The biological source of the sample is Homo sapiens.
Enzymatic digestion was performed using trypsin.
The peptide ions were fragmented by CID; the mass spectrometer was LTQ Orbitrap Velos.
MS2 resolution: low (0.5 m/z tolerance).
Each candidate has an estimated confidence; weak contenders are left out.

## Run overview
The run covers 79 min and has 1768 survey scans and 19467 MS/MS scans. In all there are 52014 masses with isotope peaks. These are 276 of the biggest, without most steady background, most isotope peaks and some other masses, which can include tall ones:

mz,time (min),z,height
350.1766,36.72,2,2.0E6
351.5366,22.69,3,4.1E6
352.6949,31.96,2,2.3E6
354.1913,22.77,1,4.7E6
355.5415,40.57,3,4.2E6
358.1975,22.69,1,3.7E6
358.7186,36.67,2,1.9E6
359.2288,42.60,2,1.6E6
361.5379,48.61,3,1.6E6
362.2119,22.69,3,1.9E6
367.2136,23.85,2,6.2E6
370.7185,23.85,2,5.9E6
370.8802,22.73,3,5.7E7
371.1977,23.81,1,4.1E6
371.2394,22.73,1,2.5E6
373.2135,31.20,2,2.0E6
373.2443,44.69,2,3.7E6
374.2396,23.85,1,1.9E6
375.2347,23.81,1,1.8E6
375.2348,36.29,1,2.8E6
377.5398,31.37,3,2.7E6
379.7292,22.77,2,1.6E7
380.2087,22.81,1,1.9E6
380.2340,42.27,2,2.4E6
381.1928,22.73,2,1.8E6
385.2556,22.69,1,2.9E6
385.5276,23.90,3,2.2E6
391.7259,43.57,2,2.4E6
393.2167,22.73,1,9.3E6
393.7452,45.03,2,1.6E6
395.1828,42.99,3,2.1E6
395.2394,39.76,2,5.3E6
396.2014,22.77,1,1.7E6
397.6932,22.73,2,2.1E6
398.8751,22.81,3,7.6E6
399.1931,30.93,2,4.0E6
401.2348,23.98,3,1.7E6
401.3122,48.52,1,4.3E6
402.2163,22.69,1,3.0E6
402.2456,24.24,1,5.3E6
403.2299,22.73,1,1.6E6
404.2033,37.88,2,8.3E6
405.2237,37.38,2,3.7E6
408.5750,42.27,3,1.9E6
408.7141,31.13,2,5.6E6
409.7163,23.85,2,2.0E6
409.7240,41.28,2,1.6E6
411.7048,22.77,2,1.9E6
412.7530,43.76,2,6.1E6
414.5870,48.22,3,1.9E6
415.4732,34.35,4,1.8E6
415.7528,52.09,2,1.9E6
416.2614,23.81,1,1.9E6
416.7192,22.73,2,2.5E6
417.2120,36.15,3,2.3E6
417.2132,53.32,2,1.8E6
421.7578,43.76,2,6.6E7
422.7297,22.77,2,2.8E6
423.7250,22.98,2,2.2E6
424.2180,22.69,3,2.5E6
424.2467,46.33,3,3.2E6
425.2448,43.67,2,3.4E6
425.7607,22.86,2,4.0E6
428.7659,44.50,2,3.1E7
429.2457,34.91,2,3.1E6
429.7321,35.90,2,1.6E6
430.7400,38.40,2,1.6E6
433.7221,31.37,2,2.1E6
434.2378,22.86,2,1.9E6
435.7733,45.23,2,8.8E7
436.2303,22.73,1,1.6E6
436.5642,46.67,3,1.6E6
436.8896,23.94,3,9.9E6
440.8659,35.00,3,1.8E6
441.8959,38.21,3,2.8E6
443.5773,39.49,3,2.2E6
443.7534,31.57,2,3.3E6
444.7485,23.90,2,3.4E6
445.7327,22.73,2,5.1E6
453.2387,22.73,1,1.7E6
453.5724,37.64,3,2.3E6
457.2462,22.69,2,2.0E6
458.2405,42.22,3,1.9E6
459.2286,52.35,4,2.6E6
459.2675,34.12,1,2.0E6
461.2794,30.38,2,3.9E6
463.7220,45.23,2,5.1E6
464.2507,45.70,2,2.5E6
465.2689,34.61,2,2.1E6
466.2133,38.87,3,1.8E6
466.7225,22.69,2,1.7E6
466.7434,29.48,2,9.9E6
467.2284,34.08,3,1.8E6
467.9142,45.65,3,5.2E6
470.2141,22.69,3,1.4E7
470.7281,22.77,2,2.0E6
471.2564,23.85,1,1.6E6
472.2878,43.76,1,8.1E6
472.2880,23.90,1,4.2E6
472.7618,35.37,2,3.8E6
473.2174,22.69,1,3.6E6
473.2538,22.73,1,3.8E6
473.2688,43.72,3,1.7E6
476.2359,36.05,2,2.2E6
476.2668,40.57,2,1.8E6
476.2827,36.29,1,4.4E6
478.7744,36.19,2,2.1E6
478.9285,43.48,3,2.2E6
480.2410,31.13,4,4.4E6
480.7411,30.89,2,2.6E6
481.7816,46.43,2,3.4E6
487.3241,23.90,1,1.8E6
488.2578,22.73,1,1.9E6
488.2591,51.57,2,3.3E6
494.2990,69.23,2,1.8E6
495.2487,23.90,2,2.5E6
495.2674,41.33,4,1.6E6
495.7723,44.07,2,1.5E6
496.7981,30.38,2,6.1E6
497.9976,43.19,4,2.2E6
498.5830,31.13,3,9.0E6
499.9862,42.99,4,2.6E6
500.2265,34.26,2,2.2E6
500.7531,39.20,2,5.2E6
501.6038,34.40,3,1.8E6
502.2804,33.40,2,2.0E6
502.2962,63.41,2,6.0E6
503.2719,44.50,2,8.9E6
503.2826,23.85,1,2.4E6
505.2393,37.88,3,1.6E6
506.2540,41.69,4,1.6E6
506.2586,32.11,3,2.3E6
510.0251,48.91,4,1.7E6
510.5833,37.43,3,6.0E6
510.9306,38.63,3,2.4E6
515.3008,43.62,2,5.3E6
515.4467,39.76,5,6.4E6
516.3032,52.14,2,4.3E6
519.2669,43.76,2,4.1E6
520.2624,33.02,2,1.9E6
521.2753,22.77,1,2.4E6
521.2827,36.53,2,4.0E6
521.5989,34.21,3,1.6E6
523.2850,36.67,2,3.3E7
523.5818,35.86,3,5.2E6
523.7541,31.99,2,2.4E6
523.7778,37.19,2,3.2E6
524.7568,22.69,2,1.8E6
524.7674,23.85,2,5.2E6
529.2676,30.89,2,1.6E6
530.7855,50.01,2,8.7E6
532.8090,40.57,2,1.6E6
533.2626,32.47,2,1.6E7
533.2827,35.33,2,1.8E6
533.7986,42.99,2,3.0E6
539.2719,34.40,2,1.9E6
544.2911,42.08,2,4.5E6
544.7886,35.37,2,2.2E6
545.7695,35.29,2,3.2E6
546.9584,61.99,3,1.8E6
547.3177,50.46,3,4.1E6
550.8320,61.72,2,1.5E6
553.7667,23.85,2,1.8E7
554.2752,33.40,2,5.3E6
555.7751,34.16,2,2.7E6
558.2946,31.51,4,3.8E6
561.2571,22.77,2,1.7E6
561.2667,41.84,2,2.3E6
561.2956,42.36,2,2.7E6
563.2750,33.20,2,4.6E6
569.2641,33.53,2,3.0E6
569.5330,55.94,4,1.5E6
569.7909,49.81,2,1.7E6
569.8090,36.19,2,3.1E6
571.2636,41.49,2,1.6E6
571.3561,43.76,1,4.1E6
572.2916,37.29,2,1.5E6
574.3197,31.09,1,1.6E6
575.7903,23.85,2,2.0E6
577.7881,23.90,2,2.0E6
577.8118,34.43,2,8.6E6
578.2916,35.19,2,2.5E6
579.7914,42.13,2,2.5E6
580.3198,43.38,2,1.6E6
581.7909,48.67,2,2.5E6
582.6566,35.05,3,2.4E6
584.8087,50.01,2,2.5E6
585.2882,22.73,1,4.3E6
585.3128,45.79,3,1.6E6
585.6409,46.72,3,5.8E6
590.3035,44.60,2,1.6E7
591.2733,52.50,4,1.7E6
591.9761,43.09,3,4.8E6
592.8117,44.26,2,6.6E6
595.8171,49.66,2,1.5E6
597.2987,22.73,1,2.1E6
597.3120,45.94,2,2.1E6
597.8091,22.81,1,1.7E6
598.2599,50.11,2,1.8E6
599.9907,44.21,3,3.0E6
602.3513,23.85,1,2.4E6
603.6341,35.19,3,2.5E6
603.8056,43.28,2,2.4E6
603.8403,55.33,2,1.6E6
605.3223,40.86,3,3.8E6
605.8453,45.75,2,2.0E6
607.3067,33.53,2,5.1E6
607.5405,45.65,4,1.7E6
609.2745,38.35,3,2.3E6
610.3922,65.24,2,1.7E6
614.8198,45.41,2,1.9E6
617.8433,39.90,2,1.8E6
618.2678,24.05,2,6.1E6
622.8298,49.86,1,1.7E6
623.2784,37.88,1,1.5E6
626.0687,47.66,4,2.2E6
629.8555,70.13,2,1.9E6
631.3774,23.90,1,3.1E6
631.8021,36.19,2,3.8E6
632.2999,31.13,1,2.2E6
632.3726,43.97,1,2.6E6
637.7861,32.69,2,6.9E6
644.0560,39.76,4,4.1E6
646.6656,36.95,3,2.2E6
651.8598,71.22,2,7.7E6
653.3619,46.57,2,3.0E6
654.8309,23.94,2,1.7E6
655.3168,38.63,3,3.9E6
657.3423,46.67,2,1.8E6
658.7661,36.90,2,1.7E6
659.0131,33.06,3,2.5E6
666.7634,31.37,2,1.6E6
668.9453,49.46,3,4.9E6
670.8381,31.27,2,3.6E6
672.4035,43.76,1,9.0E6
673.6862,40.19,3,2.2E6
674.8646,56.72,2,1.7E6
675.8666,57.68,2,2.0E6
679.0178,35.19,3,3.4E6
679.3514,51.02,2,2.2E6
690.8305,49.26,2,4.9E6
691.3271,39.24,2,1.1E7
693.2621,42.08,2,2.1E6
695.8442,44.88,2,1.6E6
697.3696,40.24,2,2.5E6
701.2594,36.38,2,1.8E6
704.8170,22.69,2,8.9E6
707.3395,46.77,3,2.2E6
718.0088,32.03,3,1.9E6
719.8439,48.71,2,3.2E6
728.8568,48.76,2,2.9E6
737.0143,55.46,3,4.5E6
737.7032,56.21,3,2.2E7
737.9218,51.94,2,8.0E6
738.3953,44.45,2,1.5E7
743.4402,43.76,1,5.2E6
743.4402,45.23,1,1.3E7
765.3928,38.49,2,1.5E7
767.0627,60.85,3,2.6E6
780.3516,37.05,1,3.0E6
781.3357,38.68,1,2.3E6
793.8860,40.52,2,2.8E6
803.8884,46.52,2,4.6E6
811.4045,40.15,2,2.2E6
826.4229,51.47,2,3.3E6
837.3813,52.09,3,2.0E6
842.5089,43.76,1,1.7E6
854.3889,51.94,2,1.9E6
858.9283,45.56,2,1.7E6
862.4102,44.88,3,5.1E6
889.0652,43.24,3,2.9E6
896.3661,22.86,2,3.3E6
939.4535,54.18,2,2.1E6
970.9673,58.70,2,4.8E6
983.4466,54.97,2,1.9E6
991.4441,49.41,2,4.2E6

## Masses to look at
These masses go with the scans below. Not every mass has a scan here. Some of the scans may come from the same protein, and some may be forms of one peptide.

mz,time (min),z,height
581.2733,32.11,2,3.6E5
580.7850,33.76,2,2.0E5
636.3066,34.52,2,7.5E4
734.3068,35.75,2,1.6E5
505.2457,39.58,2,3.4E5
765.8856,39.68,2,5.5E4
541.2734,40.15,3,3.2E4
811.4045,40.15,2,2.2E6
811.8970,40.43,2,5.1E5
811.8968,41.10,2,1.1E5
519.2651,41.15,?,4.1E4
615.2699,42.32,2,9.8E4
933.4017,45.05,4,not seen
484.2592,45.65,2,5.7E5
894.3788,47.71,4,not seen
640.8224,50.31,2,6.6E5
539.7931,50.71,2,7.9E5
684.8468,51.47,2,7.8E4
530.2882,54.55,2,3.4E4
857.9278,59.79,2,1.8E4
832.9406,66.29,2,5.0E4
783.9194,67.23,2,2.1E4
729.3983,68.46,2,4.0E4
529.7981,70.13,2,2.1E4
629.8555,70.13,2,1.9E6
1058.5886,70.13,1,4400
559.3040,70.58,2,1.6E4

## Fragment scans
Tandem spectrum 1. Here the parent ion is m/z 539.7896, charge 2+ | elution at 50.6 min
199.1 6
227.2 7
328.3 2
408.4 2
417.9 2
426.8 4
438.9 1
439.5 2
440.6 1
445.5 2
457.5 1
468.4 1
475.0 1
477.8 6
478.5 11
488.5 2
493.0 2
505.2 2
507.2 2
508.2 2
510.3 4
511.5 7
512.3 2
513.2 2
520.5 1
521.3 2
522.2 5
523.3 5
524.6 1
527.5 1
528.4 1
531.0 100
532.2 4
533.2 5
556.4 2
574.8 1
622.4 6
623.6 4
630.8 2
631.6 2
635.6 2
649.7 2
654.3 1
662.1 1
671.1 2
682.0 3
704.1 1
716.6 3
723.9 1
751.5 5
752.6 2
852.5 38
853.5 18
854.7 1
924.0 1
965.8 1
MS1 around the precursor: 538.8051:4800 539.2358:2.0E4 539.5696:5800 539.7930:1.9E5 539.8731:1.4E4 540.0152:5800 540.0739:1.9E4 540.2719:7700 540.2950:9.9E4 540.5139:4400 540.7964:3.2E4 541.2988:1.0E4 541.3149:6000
Peak labels:
199.1 → a2
227.2 → b2
426.8 → y7^2
523.3 → y4
531.0 → p-H2O^2
622.4 → y5
751.5 → y6
752.6 → y6 M+1
852.5 → y7
853.5 → y7 M+1
Sequences that fit:
#1 LLTEVDFNK, probability 99%
From: RecQ-like DNA helicase BLM (BLM, P54132)

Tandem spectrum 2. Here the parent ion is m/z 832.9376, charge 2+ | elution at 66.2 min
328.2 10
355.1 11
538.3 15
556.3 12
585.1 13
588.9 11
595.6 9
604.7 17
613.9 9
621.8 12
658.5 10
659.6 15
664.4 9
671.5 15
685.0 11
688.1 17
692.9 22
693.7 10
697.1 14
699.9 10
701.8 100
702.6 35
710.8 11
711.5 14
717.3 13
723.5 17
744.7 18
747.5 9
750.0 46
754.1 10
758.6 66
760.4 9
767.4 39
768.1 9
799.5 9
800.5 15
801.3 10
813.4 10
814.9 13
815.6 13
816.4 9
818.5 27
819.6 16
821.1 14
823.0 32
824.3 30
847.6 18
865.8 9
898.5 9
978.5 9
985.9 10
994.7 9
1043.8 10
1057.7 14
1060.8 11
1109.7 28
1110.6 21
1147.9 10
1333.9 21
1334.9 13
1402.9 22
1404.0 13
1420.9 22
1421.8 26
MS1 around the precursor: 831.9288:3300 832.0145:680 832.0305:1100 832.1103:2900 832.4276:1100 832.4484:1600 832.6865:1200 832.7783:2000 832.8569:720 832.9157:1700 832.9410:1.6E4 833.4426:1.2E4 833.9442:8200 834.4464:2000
Peak labels:
556.3 → b5
671.5 → b6
758.6 → b14-H2O^2
767.4 → b14^2 or y14-H2O^2
800.5 → b7-H2O
801.3 → b7-H2O M+1
818.5 → b7
819.6 → b7 M+1
824.3 → p-H2O^2
847.6 → y8
994.7 → y9
1060.8 → b9
1109.7 → y10
1110.6 → y10 M+1
1333.9 → b12
1334.9 → b12 M+1
1402.9 → b13-H2O
1404.0 → b13-H2O M+1
1420.9 → b13
1421.8 → y13-NH3
Sequences that fit:
#1 LLTEVDFNKSDASLL, probability 99%
From: RecQ-like DNA helicase BLM (BLM, P54132)

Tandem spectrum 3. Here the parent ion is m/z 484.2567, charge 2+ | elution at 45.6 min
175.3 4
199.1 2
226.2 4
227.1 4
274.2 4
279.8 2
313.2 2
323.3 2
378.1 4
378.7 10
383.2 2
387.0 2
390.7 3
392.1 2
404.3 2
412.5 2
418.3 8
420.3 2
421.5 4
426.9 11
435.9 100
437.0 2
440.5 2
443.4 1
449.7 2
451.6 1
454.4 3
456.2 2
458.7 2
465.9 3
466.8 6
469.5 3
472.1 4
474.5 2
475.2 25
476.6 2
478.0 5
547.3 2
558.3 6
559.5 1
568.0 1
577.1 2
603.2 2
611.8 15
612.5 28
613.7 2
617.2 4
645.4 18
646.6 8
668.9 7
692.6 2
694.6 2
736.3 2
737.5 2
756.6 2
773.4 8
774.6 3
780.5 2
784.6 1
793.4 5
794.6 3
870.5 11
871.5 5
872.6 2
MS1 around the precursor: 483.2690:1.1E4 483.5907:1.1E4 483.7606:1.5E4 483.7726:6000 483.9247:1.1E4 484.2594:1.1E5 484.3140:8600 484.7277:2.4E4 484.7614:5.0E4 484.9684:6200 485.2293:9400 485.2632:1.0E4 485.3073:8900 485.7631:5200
Peak labels:
175.3 → y1
274.2 → y2
279.8 → y4^2
426.9 → y7-H2O^2
435.9 → y7^2
475.2 → p-H2O^2
547.3 → b5
558.3 → y4
559.5 → y4 M+1
645.4 → y5
646.6 → y5 M+1
773.4 → y6
774.6 → y6 M+1
793.4 → b7
870.5 → y7
871.5 → y7 M+1
Sequences that fit:
#1 PPQSHFVR, probability 99%
From: RecQ-like DNA helicase BLM (BLM, P54132)

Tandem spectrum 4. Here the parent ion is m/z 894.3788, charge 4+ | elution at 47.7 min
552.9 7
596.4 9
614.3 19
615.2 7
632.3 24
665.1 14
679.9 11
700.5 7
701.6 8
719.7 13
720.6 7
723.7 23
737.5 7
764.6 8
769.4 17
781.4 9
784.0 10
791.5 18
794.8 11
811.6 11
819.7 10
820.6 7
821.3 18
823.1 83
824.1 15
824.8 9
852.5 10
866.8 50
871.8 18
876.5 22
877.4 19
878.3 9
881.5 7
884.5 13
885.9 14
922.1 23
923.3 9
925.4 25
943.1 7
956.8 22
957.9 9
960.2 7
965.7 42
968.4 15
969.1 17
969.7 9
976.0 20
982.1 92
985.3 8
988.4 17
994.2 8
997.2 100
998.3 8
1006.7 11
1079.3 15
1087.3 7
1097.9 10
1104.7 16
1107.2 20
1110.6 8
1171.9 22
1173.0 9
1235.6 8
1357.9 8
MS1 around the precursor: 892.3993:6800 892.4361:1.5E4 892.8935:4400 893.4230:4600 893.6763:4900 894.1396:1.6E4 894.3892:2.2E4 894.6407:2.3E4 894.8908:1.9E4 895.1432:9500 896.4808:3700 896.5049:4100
Peak labels: no assignments
Sequences that fit: no confident match

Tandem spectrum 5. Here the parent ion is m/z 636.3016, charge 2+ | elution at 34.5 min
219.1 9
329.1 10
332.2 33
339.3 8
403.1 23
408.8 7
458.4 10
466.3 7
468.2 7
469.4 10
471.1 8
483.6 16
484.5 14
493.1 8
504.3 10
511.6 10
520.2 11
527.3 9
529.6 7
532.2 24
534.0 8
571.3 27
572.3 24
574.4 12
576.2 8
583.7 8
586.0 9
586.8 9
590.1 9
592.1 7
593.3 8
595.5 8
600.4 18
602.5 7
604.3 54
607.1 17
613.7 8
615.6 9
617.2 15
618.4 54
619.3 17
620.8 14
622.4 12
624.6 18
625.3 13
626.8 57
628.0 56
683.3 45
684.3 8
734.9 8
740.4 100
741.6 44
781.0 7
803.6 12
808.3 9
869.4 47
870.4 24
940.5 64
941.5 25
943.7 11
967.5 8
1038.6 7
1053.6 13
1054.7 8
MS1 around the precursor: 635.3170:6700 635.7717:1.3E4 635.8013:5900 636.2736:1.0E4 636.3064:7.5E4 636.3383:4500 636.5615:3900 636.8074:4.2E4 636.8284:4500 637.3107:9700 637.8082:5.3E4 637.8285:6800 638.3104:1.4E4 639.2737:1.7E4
Peak labels:
219.1 → b2
329.1 → y3
332.2 → b3
403.1 → b4
458.4 → y4
504.3 → a5
527.3 → y11^2
532.2 → b5
571.3 → b6-H2O
683.3 → y7
684.3 → y7 M+1
740.4 → y8
741.6 → y8 M+1
869.4 → y9
870.4 → y9 M+1
940.5 → y10
941.5 → y10 M+1
1053.6 → y11
1054.7 → y11 M+1
Sequences that fit:
#1 M[Oxidation]ALAEGPGAEGPR, probability 99%
From: Transcription intermediary factor 1-beta (TRIM28, Q13263)

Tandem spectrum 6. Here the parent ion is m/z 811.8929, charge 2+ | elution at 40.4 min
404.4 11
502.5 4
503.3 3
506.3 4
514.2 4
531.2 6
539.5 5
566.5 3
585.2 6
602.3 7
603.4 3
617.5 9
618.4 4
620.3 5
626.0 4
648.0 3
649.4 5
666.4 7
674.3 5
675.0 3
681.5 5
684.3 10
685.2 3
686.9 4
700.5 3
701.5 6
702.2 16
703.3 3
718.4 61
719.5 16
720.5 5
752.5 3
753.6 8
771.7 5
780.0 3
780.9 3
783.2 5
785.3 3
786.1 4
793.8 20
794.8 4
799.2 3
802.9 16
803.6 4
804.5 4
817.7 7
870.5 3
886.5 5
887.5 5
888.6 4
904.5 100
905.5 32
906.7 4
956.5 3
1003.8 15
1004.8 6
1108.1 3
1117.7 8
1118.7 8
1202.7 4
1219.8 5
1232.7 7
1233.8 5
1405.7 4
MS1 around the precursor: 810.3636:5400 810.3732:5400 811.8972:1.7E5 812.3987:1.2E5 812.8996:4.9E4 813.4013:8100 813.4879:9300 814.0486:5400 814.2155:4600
Peak labels:
404.4 → y4
506.3 → b5
602.3 → b6-H2O
617.5 → y6
618.4 → y6 M+1
620.3 → b6
700.5 → y7-H2O
702.2 → b7-NH3
703.3 → b7-NH3 M+1
802.9 → p-H2O^2
817.7 → y8
886.5 → y9-H2O
904.5 → y9
1003.8 → y10
1004.8 → y10 M+1
1117.7 → y11
1202.7 → b12-NH3
1219.8 → b12
1232.7 → y12
1233.8 → y12 M+1
1405.7 → b14
Sequences that fit:
#1 TSSDN[Deamidated]NVSVTNVSVAK, probability 70%
#2 TSSDNN[Deamidated]VSVTNVSVAK, probability 25%
From: RecQ-like DNA helicase BLM (BLM, P54132)

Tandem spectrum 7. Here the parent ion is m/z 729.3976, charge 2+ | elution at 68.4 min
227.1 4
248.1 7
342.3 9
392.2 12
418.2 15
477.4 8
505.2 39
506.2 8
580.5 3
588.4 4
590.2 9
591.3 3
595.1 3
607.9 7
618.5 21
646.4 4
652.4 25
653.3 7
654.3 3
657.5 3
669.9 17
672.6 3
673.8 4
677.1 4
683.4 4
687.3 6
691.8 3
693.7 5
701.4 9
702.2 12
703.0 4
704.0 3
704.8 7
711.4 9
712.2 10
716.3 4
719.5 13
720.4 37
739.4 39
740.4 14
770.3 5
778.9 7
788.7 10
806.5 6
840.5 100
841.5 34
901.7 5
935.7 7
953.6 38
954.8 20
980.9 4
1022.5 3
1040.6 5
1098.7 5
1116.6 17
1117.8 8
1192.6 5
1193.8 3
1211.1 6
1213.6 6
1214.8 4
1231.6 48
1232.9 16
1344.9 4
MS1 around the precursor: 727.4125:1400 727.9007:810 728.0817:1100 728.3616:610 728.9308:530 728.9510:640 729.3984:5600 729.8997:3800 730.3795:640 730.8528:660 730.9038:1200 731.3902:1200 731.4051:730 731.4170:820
Peak labels:
342.3 → b3
418.2 → y4
505.2 → y5 or b4
618.5 → b5
652.4 → y6
653.3 → y6 M+1
701.4 → b6-H2O
719.5 → b6
720.4 → p-H2O^2
739.4 → y7
740.4 → y7 M+1
806.5 → b7
840.5 → y8
841.5 → y8 M+1
953.6 → y9
954.8 → y9 M+1
1040.6 → b9
1098.7 → y10-H2O
1116.6 → y10
1117.8 → y10 M+1
1192.6 → b11-H2O
1193.8 → b11-H2O M+1
1213.6 → y11-H2O
1231.6 → y11
1344.9 → y12
Sequences that fit:
#1 ILDYLTSFSGITK, probability 99%
From: RNA exonuclease 5 (REXO5, Q96IC2)

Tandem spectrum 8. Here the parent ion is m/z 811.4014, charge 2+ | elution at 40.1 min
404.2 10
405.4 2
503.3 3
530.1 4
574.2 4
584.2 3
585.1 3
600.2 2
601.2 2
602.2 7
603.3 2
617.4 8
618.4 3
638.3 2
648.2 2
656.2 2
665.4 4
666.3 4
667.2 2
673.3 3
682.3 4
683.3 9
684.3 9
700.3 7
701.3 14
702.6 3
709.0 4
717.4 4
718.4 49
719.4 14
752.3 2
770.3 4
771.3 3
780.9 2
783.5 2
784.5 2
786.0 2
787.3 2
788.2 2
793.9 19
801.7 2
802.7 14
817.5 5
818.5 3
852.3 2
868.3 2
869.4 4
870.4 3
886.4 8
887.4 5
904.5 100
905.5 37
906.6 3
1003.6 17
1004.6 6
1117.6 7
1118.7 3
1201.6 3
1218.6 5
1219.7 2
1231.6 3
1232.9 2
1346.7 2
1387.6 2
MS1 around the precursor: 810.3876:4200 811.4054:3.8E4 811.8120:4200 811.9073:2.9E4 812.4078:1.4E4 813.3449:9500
Peak labels:
404.2 → y4
405.4 → y4 M+1
503.3 → y5
601.2 → b6-H2O
602.2 → b6-NH3
603.3 → b6-NH3 M+1
617.4 → y6
618.4 → y6 M+1
700.3 → b7-H2O
701.3 → b7-NH3
717.4 → y14^2
718.4 → y7
719.4 → y7 M+1
787.3 → b8-H2O
802.7 → p-H2O^2
817.5 → y8
818.5 → y8 M+1
886.4 → b9-H2O
904.5 → y9
905.5 → y9 M+1
1003.6 → y10
1004.6 → y10 M+1
1117.6 → y11
1118.7 → y11 M+1
1201.6 → b12-NH3
1218.6 → b12
1219.7 → b12 M+1
1231.6 → y12
Sequences that fit:
#1 TSSDNNVSVTNVSVAK, probability 99%
From: RecQ-like DNA helicase BLM (BLM, P54132)

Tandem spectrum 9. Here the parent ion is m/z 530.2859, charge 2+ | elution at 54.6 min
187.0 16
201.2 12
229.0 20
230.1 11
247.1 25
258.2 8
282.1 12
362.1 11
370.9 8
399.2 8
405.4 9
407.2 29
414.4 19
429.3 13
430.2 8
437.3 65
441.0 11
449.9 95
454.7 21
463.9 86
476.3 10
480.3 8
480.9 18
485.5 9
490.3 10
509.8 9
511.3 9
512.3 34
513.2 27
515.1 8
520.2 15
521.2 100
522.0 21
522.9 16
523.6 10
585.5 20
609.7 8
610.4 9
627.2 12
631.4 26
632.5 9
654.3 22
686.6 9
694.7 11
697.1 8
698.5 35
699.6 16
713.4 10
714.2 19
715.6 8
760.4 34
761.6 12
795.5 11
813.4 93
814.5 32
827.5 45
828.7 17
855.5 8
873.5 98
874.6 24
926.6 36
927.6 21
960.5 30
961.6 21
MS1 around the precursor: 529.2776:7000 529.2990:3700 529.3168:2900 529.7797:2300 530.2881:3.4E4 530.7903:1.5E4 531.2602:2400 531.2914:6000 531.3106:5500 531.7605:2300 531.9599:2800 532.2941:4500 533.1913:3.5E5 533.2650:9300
Peak labels:
187.0 → b2
247.1 → y2
282.1 → b3-H2O
362.1 → y3
429.3 → b4
437.3 → y7^2
463.9 → b8^2
480.9 → y8^2
521.2 → p-H2O^2
585.5 → b5
631.4 → y5
632.5 → y5 M+1
698.5 → b6
699.6 → b6 M+1
760.4 → y6
761.6 → y6 M+1
795.5 → b7-H2O
813.4 → b7
814.5 → b7 M+1
855.5 → y7-H2O
873.5 → y7
874.6 → y7 M+1
926.6 → b8
927.6 → b8 M+1
960.5 → y8
961.6 → y8 M+1
Sequences that fit:
#1 VSLERLDLD, probability 99%
From: Transcription intermediary factor 1-beta (TRIM28, Q13263)

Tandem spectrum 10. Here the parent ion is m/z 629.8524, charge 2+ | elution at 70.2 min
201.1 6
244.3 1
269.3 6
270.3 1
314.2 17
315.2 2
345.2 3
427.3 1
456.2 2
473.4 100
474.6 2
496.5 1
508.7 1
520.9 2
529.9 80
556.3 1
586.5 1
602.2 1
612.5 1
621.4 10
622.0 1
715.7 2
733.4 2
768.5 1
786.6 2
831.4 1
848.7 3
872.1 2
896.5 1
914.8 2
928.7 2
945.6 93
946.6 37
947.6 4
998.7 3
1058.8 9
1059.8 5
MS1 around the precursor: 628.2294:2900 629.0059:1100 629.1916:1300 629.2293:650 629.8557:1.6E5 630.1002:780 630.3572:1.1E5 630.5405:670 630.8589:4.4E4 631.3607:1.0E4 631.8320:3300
Peak labels:
201.1 → b2
314.2 → b3
345.2 → y3
456.2 → y4-NH3
473.4 → y4
474.6 → y4 M+1
520.9 → y9-H2O^2
529.9 → y9^2
848.7 → y7
945.6 → y8
946.6 → y8 M+1
998.7 → b9-NH3
1058.8 → y9
1059.8 → y9 M+1
Sequences that fit:
#1 SLLPDFLQTPK, probability 99%
From: RecQ-like DNA helicase BLM (BLM, P54132)

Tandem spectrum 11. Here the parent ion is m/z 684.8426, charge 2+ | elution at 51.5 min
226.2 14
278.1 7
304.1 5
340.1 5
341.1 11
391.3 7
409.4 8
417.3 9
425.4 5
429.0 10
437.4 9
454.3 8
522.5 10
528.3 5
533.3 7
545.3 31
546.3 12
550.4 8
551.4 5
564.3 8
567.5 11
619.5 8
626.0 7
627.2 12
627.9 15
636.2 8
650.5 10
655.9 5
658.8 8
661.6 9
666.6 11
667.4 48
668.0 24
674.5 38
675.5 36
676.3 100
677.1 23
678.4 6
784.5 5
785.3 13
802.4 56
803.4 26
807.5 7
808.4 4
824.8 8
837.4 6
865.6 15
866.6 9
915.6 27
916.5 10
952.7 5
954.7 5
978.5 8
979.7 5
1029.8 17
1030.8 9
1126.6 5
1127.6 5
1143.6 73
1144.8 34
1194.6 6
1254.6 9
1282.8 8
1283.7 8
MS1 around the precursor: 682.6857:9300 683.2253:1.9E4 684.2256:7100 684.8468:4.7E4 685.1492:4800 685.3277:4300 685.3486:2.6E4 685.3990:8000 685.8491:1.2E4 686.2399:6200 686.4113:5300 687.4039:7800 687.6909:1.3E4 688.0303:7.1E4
Peak labels:
226.2 → b2
304.1 → y2
340.1 → b3
417.3 → y3
454.3 → b4
528.3 → y4-NH3
545.3 → y4
546.3 → y4 M+1
550.4 → b5-NH3
567.5 → b5
674.5 → y5
676.3 → p-H2O^2
678.4 → b6-NH3
784.5 → y6-H2O
802.4 → y6
803.4 → y6 M+1
807.5 → b7-NH3
808.4 → b7-NH3 M+1
915.6 → y7
916.5 → y7 M+1
952.7 → b8
1029.8 → y8
1030.8 → y8 M+1
1126.6 → y9-NH3
1127.6 → y9-NH3 M+1
1143.6 → y9
1144.8 → y9 M+1
1194.6 → b10
1254.6 → y10-NH3
Sequences that fit:
#1 PQNNLQEQLER, probability 99%
From: RecQ-like DNA helicase BLM (BLM, P54132)

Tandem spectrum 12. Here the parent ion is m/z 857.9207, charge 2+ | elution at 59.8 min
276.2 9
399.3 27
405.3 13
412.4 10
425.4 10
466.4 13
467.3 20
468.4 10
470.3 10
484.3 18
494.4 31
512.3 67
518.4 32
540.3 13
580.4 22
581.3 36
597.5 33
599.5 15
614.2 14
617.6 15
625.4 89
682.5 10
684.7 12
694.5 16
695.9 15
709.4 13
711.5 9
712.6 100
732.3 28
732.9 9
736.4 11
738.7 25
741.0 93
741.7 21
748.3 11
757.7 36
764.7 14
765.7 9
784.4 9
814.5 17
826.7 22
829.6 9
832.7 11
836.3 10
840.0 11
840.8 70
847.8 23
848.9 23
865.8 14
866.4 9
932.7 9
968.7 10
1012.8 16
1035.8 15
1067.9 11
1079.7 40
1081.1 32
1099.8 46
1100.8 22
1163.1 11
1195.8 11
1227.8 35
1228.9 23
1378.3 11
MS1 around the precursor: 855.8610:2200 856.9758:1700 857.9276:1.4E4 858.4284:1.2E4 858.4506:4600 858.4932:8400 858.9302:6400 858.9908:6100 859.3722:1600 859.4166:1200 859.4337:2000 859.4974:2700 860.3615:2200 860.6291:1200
Peak labels:
276.2 → y2
405.3 → y3
470.3 → b5-H2O
518.4 → y4
599.5 → b6-NH3 or y5-H2O
617.6 → y5
712.6 → y12^2
741.0 → y13^2
764.7 → y6
765.7 → y6 M+1
814.5 → y14^2
865.8 → y7
1012.8 → y8
1099.8 → y9
1100.8 → y9 M+1
1227.8 → y10
1228.9 → y10 M+1
Sequences that fit:
#1 SFGPVQSM[Oxidation]TFVLETR, probability 99%
From: RNA exonuclease 5 (REXO5, Q96IC2)

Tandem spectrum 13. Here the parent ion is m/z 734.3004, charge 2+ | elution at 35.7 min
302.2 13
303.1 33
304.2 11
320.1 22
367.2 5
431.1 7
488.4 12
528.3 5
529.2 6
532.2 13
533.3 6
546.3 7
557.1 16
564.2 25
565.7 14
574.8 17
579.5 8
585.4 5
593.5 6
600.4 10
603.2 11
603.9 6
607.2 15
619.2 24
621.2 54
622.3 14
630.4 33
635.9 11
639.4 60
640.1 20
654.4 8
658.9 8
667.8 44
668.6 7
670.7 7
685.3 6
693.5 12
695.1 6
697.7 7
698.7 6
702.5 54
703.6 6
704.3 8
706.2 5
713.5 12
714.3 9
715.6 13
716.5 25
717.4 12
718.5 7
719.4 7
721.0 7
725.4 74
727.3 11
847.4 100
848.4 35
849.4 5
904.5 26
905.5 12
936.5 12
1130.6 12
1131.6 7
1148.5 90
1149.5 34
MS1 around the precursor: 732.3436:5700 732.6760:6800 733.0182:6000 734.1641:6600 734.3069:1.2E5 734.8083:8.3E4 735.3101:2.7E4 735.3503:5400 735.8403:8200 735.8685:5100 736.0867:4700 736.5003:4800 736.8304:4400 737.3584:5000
Peak labels:
302.2 → b2-H2O
303.1 → b2-NH3
320.1 → y3 or b2
532.2 → b4
546.3 → y5-H2O
564.2 → y5
574.8 → b10^2
603.2 → y6-H2O
619.2 → b5
621.2 → y6
622.3 → y6 M+1
639.4 → b11^2
667.8 → b12^2
704.3 → a6
725.4 → p-H2O^2
847.4 → b7
848.4 → b7 M+1
904.5 → b8
905.5 → b8 M+1
936.5 → y9
1148.5 → y11
1149.5 → y11 M+1
Sequences that fit:
#1 YRPDSLDGPM[Oxidation]EGD, probability 90%
#2 YRPDSLDGP[Oxidation]MEGD, probability 10%
From: RecQ-like DNA helicase BLM (BLM, P54132)

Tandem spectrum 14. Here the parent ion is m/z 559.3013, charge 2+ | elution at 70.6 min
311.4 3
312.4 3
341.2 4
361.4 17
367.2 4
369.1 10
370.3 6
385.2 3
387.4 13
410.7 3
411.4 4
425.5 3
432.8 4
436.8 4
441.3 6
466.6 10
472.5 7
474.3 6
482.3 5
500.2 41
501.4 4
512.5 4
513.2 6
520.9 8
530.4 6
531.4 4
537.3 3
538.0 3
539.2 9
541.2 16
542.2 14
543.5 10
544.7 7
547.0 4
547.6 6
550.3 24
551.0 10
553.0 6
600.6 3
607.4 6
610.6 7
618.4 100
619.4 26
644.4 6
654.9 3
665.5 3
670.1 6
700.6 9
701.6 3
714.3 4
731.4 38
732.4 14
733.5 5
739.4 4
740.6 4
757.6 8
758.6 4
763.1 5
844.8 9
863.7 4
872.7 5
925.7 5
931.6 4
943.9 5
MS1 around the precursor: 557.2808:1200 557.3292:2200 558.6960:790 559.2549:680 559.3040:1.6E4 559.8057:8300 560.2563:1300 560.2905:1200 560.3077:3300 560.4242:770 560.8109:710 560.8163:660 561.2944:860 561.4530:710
Peak labels:
361.4 → y2
369.1 → b4-H2O
387.4 → b4
466.6 → y8^2
474.3 → y3
482.3 → b5-H2O
500.2 → b5
501.4 → b5 M+1
543.5 → y4-H2O
550.3 → p-H2O^2
618.4 → y5
619.4 → y5 M+1
644.4 → b7
731.4 → y6
732.4 → y6 M+1
739.4 → b8-H2O
757.6 → b8
758.6 → b8 M+1
844.8 → y7
931.6 → y8
Sequences that fit:
#1 DASLLGSLWR, probability 99%
From: RecQ-like DNA helicase BLM (BLM, P54132)

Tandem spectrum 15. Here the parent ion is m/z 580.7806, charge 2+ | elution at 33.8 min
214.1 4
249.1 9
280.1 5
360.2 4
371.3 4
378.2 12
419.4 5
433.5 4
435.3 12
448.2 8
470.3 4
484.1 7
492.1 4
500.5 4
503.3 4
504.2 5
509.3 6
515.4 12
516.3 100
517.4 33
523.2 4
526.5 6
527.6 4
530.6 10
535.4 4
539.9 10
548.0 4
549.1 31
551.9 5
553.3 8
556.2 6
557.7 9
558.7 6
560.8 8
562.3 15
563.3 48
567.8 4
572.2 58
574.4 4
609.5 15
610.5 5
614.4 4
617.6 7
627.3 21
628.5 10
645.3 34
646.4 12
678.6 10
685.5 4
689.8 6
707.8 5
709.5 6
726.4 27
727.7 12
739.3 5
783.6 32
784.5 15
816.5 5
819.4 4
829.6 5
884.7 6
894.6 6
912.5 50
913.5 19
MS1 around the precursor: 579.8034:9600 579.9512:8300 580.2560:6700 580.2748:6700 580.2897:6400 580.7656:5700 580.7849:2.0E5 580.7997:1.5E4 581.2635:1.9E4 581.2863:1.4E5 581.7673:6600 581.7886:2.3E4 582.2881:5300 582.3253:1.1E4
Peak labels:
249.1 → b2
360.2 → b3-H2O
378.2 → b3
419.4 → y4
435.3 → b4
504.2 → a5
516.3 → y5
517.4 → y5 M+1
530.6 → y10^2
572.2 → p-H2O^2
627.3 → b6-H2O
645.3 → b6
646.4 → b6 M+1
709.5 → y7-NH3
726.4 → y7
783.6 → y8
784.5 → y8 M+1
894.6 → y9-H2O
912.5 → y9
913.5 → y9 M+1
Sequences that fit:
#1 TM[Oxidation]EGPLPSNAK, probability 99%
From: RNA exonuclease 5 (REXO5, Q96IC2)

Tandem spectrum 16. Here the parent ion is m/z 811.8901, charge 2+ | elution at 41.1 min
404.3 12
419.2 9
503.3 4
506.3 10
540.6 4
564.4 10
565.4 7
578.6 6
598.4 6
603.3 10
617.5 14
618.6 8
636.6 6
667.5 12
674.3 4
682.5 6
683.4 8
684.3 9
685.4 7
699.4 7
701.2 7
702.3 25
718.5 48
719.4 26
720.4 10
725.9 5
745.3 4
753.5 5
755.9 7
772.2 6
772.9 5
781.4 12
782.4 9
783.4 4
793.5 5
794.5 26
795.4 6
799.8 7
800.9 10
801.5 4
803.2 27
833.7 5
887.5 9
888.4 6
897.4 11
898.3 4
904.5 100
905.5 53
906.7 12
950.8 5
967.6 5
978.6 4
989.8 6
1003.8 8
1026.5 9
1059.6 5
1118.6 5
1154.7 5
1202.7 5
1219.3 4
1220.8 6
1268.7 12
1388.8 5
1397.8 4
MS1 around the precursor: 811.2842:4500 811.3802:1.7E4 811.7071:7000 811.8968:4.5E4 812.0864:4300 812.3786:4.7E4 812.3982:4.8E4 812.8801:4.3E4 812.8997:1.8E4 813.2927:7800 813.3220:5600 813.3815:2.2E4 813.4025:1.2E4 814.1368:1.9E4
Against scan 8, this peptide measures about 0.98 Da heavier. Shared peaks include scan 8's y4, y5, y6, y7, y9 and y10.
Peak labels:
404.3 → y4
503.3 → y5
506.3 → b5
603.3 → b6-NH3
617.5 → y6
702.3 → b7-NH3
718.5 → y7
803.2 → p-H2O^2
887.5 → b9-H2O or y9-NH3
904.5 → y9
1003.8 → y10
1202.7 → b12-NH3
1388.8 → b14-NH3
Sequences that fit:
#1 TSSDN[Deamidated]NVSVTNVSVAK, probability 55%
#2 TSSDNN[Deamidated]VSVTNVSVAK, probability 45%
From: RecQ-like DNA helicase BLM (BLM, P54132)

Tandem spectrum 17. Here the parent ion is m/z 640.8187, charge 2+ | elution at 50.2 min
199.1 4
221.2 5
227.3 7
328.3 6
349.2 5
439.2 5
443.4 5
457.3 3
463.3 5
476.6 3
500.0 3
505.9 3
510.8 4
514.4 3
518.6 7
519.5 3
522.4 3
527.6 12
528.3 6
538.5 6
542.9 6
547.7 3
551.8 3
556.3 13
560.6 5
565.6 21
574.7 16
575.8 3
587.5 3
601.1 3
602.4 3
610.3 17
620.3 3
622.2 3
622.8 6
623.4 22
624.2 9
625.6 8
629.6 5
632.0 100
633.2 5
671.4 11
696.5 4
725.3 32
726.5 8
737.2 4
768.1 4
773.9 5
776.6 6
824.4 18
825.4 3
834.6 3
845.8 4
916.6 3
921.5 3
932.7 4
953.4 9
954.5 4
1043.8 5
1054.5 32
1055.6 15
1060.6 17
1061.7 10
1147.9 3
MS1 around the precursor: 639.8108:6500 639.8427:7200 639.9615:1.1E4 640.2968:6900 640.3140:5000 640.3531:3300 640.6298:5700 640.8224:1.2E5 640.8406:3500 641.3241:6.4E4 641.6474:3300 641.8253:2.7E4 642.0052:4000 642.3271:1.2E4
Against scan 1, the neutral mass is about 202.06 Da heavier. Recurring here: scan 1's b2. Moved by the same mass, divided by the ion's charge: scan 1's y4 to 725.3 (y6 here), y5 to 824.4 (y7 here), y6 to 953.4 (y8 here), y7 to 1054.5 (y9 here), y7^2 to 527.6 (y9^2 here).
Peak labels:
199.1 → a2
221.2 → y2
227.3 → b2
328.3 → b3
349.2 → y3
439.2 → b4-H2O
457.3 → b4
463.3 → y4
527.6 → y9^2
556.3 → b5
610.3 → y5
632.0 → p-H2O^2
671.4 → b6
725.3 → y6
726.5 → y6 M+1
824.4 → y7
825.4 → y7 M+1
953.4 → y8
954.5 → y8 M+1
1054.5 → y9
1055.6 → y9 M+1
1060.6 → b9
1061.7 → b9 M+1
Sequences that fit:
#1 LLTEVDFNKSD, probability 99%
From: RecQ-like DNA helicase BLM (BLM, P54132)

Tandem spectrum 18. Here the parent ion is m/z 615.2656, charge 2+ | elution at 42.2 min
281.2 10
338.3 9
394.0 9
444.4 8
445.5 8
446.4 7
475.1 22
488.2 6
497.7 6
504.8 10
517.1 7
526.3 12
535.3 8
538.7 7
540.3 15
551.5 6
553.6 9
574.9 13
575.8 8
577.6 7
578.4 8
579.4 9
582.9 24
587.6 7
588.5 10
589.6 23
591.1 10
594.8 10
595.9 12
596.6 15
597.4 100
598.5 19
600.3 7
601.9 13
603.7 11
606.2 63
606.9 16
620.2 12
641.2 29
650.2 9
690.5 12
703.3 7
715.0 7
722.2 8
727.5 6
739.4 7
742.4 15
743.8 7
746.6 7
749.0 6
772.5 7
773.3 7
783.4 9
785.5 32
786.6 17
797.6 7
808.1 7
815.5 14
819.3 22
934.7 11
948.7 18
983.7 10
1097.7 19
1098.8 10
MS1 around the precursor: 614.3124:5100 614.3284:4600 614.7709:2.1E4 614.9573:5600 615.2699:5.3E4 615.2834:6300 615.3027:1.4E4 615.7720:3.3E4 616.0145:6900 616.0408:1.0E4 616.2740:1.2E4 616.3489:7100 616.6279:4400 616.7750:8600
Peak labels:
488.2 → b5
540.3 → y4
589.6 → b6
606.2 → p-H2O^2
641.2 → y5
690.5 → b7
742.4 → y6
934.7 → b9
983.7 → y9
1097.7 → b10
1098.8 → b10 M+1
Sequences that fit:
#1 VFPGSTTEDYN, probability 99%
From: Transcription intermediary factor 1-beta (TRIM28, Q13263)

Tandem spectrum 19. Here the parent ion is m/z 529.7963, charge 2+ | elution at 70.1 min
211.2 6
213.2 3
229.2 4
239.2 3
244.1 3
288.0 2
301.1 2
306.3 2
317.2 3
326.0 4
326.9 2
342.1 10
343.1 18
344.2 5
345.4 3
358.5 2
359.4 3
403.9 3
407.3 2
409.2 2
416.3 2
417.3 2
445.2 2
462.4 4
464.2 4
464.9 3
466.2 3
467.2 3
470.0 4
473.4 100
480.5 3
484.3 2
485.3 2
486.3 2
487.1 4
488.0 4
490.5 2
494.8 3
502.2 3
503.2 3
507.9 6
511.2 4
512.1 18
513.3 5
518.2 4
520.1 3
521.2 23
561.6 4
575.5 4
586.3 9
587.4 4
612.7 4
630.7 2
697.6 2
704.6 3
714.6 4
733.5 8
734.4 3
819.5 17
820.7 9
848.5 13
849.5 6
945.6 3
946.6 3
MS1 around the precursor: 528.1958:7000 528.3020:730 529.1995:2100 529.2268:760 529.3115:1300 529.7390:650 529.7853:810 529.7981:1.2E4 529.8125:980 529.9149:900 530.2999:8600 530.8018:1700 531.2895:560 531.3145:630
Relative to scan 10, this peptide measures about 200.11 Da lighter. The two peak together, so the shorter may have broken off the longer in the ion source. Recurring here: scan 10's y4, y7 and y8.
Peak labels:
211.2 → b2
244.1 → y2
473.4 → y4
521.2 → p-H2O^2
586.3 → b5 or y5
714.6 → b6
733.5 → y6
734.4 → y6 M+1
848.5 → y7
849.5 → y7 M+1
945.6 → y8
946.6 → y8 M+1
Sequences that fit:
#1 LPDFLQTPK, probability 99%
From: RecQ-like DNA helicase BLM (BLM, P54132)

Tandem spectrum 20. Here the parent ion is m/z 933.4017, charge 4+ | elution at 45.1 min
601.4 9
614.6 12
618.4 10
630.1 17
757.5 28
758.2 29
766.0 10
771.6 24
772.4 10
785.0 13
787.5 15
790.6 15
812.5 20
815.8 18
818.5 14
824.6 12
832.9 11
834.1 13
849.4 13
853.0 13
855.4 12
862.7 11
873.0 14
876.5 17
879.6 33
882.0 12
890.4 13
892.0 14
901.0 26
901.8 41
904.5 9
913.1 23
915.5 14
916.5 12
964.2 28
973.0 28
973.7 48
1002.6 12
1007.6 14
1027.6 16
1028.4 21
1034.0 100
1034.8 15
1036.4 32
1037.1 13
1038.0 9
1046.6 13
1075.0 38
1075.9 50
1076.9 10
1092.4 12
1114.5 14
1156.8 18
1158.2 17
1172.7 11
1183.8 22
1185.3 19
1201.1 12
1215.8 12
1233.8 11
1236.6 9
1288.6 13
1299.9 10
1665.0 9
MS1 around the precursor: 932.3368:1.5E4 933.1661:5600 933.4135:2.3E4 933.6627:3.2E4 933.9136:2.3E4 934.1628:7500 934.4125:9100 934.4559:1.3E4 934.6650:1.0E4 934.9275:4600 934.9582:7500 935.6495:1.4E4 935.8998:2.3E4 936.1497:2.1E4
Peak labels:
757.5 → y14^2
771.6 → y22^3
790.6 → y23^3
876.5 → b9 or y25^3
879.6 → y8
901.0 → y17^2
973.0 → y19^2
1034.0 → y29^3
1046.6 → y20^2
1075.0 → y21^2
1156.8 → y22^2
1158.2 → b23^2
1185.3 → y23^2
1236.6 → y12-NH3
Sequences that fit:
#1 QGSGSSQPM[Oxidation]EVQ[Deamidated]EGYGFGSGDDPYSSAEPHVSGVKR, probability 25%
#2 Q[Deamidated]GSGSSQPM[Oxidation]EVQEGYGFGSGDDPYSSAEPHVSGVKR, probability 25%
#3 QGSGSSQ[Deamidated]PM[Oxidation]EVQEGYGFGSGDDPYSSAEPHVSGVKR, probability 15%
#4 QGSGSSQPM[Oxidation]EVQEGYGFGSGDDPYSSAEPHVSGVKR picked at isotope +1, probability 15%
From: Transcription intermediary factor 1-beta (TRIM28, Q13263)

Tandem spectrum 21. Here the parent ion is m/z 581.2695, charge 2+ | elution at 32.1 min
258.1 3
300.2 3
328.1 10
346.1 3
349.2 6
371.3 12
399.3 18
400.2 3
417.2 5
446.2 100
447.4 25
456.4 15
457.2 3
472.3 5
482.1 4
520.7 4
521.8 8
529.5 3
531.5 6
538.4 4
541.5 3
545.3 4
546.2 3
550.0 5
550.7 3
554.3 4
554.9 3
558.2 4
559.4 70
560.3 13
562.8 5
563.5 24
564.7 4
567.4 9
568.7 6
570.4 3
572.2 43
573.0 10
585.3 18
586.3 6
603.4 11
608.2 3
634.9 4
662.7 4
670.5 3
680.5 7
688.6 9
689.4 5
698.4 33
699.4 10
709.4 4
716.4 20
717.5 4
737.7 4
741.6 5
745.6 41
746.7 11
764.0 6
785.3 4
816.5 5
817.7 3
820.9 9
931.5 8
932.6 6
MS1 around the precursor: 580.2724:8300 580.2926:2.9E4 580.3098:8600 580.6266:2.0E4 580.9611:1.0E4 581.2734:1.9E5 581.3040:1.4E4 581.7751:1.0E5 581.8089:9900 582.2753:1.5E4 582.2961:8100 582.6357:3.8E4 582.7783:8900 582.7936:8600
Peak labels:
328.1 → b3-H2O
346.1 → b3
349.2 → y3
399.3 → b4-H2O
400.2 → b4-H2O M+1
417.2 → b4
446.2 → y4
447.4 → y4 M+1
456.4 → b5-H2O
457.2 → b5-H2O M+1
559.4 → y5
560.3 → y5 M+1
572.2 → p-H2O^2
585.3 → b6-H2O
586.3 → b6-H2O M+1
603.4 → b6
670.5 → y6-H2O
688.6 → y6
689.4 → y6 M+1
698.4 → b7-H2O
699.4 → b7-H2O M+1
716.4 → b7
717.5 → b7 M+1
745.6 → y7
746.7 → y7 M+1
816.5 → y8
817.7 → y8 M+1
931.5 → y9
932.6 → y9 M+1
Sequences that fit:
#1 ETDAGELPSSR, probability 99%
From: RNA exonuclease 5 (REXO5, Q96IC2)

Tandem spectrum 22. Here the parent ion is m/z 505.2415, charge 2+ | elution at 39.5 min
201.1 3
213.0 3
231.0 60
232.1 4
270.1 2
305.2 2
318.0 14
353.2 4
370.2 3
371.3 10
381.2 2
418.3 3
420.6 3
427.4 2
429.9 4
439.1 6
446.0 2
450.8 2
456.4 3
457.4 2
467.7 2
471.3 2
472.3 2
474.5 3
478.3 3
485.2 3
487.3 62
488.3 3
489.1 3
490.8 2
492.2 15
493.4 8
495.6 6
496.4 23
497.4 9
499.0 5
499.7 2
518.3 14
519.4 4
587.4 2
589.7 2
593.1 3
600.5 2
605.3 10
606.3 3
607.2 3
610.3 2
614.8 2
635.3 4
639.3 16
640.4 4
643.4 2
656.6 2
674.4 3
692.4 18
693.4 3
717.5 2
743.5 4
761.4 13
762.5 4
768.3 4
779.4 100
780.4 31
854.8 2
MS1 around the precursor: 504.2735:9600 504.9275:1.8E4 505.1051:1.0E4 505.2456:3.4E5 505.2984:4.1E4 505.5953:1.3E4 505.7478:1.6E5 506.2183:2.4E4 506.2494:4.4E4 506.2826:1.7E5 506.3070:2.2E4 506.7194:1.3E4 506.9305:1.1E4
Peak labels:
231.0 → y2
318.0 → y3
353.2 → b3-H2O
371.3 → b3
492.2 → y5
496.4 → p-H2O^2
518.3 → b4
519.4 → b4 M+1
605.3 → b5
606.3 → b5 M+1
639.3 → y6
640.4 → y6 M+1
674.4 → b6-H2O
692.4 → b6
693.4 → b6 M+1
761.4 → b7-H2O
762.5 → b7-H2O M+1
768.3 → y7
779.4 → b7
780.4 → b7 M+1
Sequences that fit:
#1 KLEFSSSPD, probability 99%
From: RecQ-like DNA helicase BLM (BLM, P54132)

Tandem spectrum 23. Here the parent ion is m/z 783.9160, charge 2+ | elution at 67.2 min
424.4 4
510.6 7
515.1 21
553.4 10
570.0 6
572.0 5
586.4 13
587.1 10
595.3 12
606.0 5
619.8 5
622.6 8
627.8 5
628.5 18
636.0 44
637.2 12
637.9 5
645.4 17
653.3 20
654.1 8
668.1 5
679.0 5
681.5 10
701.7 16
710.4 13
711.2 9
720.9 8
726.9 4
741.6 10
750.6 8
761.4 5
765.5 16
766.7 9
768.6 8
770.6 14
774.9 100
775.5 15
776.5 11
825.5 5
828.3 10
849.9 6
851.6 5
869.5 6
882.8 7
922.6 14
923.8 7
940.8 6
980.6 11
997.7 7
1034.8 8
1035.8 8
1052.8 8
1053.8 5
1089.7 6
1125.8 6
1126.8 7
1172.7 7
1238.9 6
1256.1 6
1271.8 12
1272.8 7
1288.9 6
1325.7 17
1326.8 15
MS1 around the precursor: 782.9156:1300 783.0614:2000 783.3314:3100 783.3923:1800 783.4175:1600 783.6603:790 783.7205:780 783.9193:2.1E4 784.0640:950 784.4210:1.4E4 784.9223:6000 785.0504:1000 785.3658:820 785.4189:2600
Peak labels:
424.4 → b4-H2O
515.1 → y4
553.4 → b5-NH3
628.5 → y5
636.0 → b11-H2O^2
681.5 → b6-NH3
741.6 → y6
774.9 → p-H2O^2
851.6 → y7-H2O
869.5 → y7
922.6 → b8-NH3
923.8 → b8-NH3 M+1
980.6 → y8-NH3
997.7 → y8
1052.8 → b9
1053.8 → b9 M+1
1125.8 → y9
1172.7 → b10-NH3
1238.9 → y10
1271.8 → b11-NH3
1272.8 → b11-NH3 M+1
1288.9 → b11
1325.7 → y11
1326.8 → y11 M+1
Sequences that fit:
#1 QISLQQQLIHVME, probability 99%
From: RecQ-like DNA helicase BLM (BLM, P54132)

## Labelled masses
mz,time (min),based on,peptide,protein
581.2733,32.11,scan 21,ETDAGELPSSR,REXO5
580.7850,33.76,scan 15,TM[Oxidation]EGPLPSNAK,REXO5
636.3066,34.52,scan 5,M[Oxidation]ALAEGPGAEGPR,TRIM28
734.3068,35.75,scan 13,YRPDSLDGPM[Oxidation]EGD (site uncertain),BLM
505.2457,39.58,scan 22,KLEFSSSPD,BLM
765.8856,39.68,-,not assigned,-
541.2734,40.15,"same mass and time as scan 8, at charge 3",TSSDNNVSVTNVSVAK,BLM
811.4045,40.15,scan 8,TSSDNNVSVTNVSVAK,BLM
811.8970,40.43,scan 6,TSSDN[Deamidated]NVSVTNVSVAK (site uncertain),BLM
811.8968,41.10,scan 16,TSSDN[Deamidated]NVSVTNVSVAK (site uncertain),BLM
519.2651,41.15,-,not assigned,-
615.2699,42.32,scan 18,VFPGSTTEDYN,TRIM28
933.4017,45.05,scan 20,QGSGSSQPM[Oxidation]EVQ[Deamidated]EGYGFGSGDDPYSSAEPHVSGVKR (modification uncertain),TRIM28
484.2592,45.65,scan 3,PPQSHFVR,BLM
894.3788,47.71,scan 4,not assigned,-
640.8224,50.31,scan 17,LLTEVDFNKSD,BLM
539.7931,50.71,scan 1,LLTEVDFNK,BLM
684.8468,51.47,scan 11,PQNNLQEQLER,BLM
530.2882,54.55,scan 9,VSLERLDLD,TRIM28
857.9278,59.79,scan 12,SFGPVQSM[Oxidation]TFVLETR,REXO5
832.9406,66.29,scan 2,LLTEVDFNKSDASLL,BLM
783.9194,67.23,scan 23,QISLQQQLIHVME,BLM
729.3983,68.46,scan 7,ILDYLTSFSGITK,REXO5
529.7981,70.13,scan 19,LPDFLQTPK,BLM
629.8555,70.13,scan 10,SLLPDFLQTPK,BLM
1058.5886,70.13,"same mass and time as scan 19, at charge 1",LPDFLQTPK,BLM
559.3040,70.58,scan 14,DASLLGSLWR,BLM

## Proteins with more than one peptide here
- Scans 1, 2, 3, 6, 8, 10, 11, 13, 14, 16, 17, 19, 22 and 23: 12 peptides of RecQ-like DNA helicase BLM (BLM, P54132). These scans cover residues 5-15, 41-56, 106-116, 138-146, 172-179, 365-377 and 410-442 of its 1417 residues.
- Scans 5, 9, 18 and 20: 4 peptides of Transcription intermediary factor 1-beta (TRIM28, Q13263). These scans cover residues 435-470, 488-496, 508-518 and 579-591 of its 835 residues.
- Scans 7, 12, 15 and 21: 4 peptides of RNA exonuclease 5 (REXO5, Q96IC2). These scans cover residues 156-166, 268-280, 439-449 and 527-541 of its 774 residues.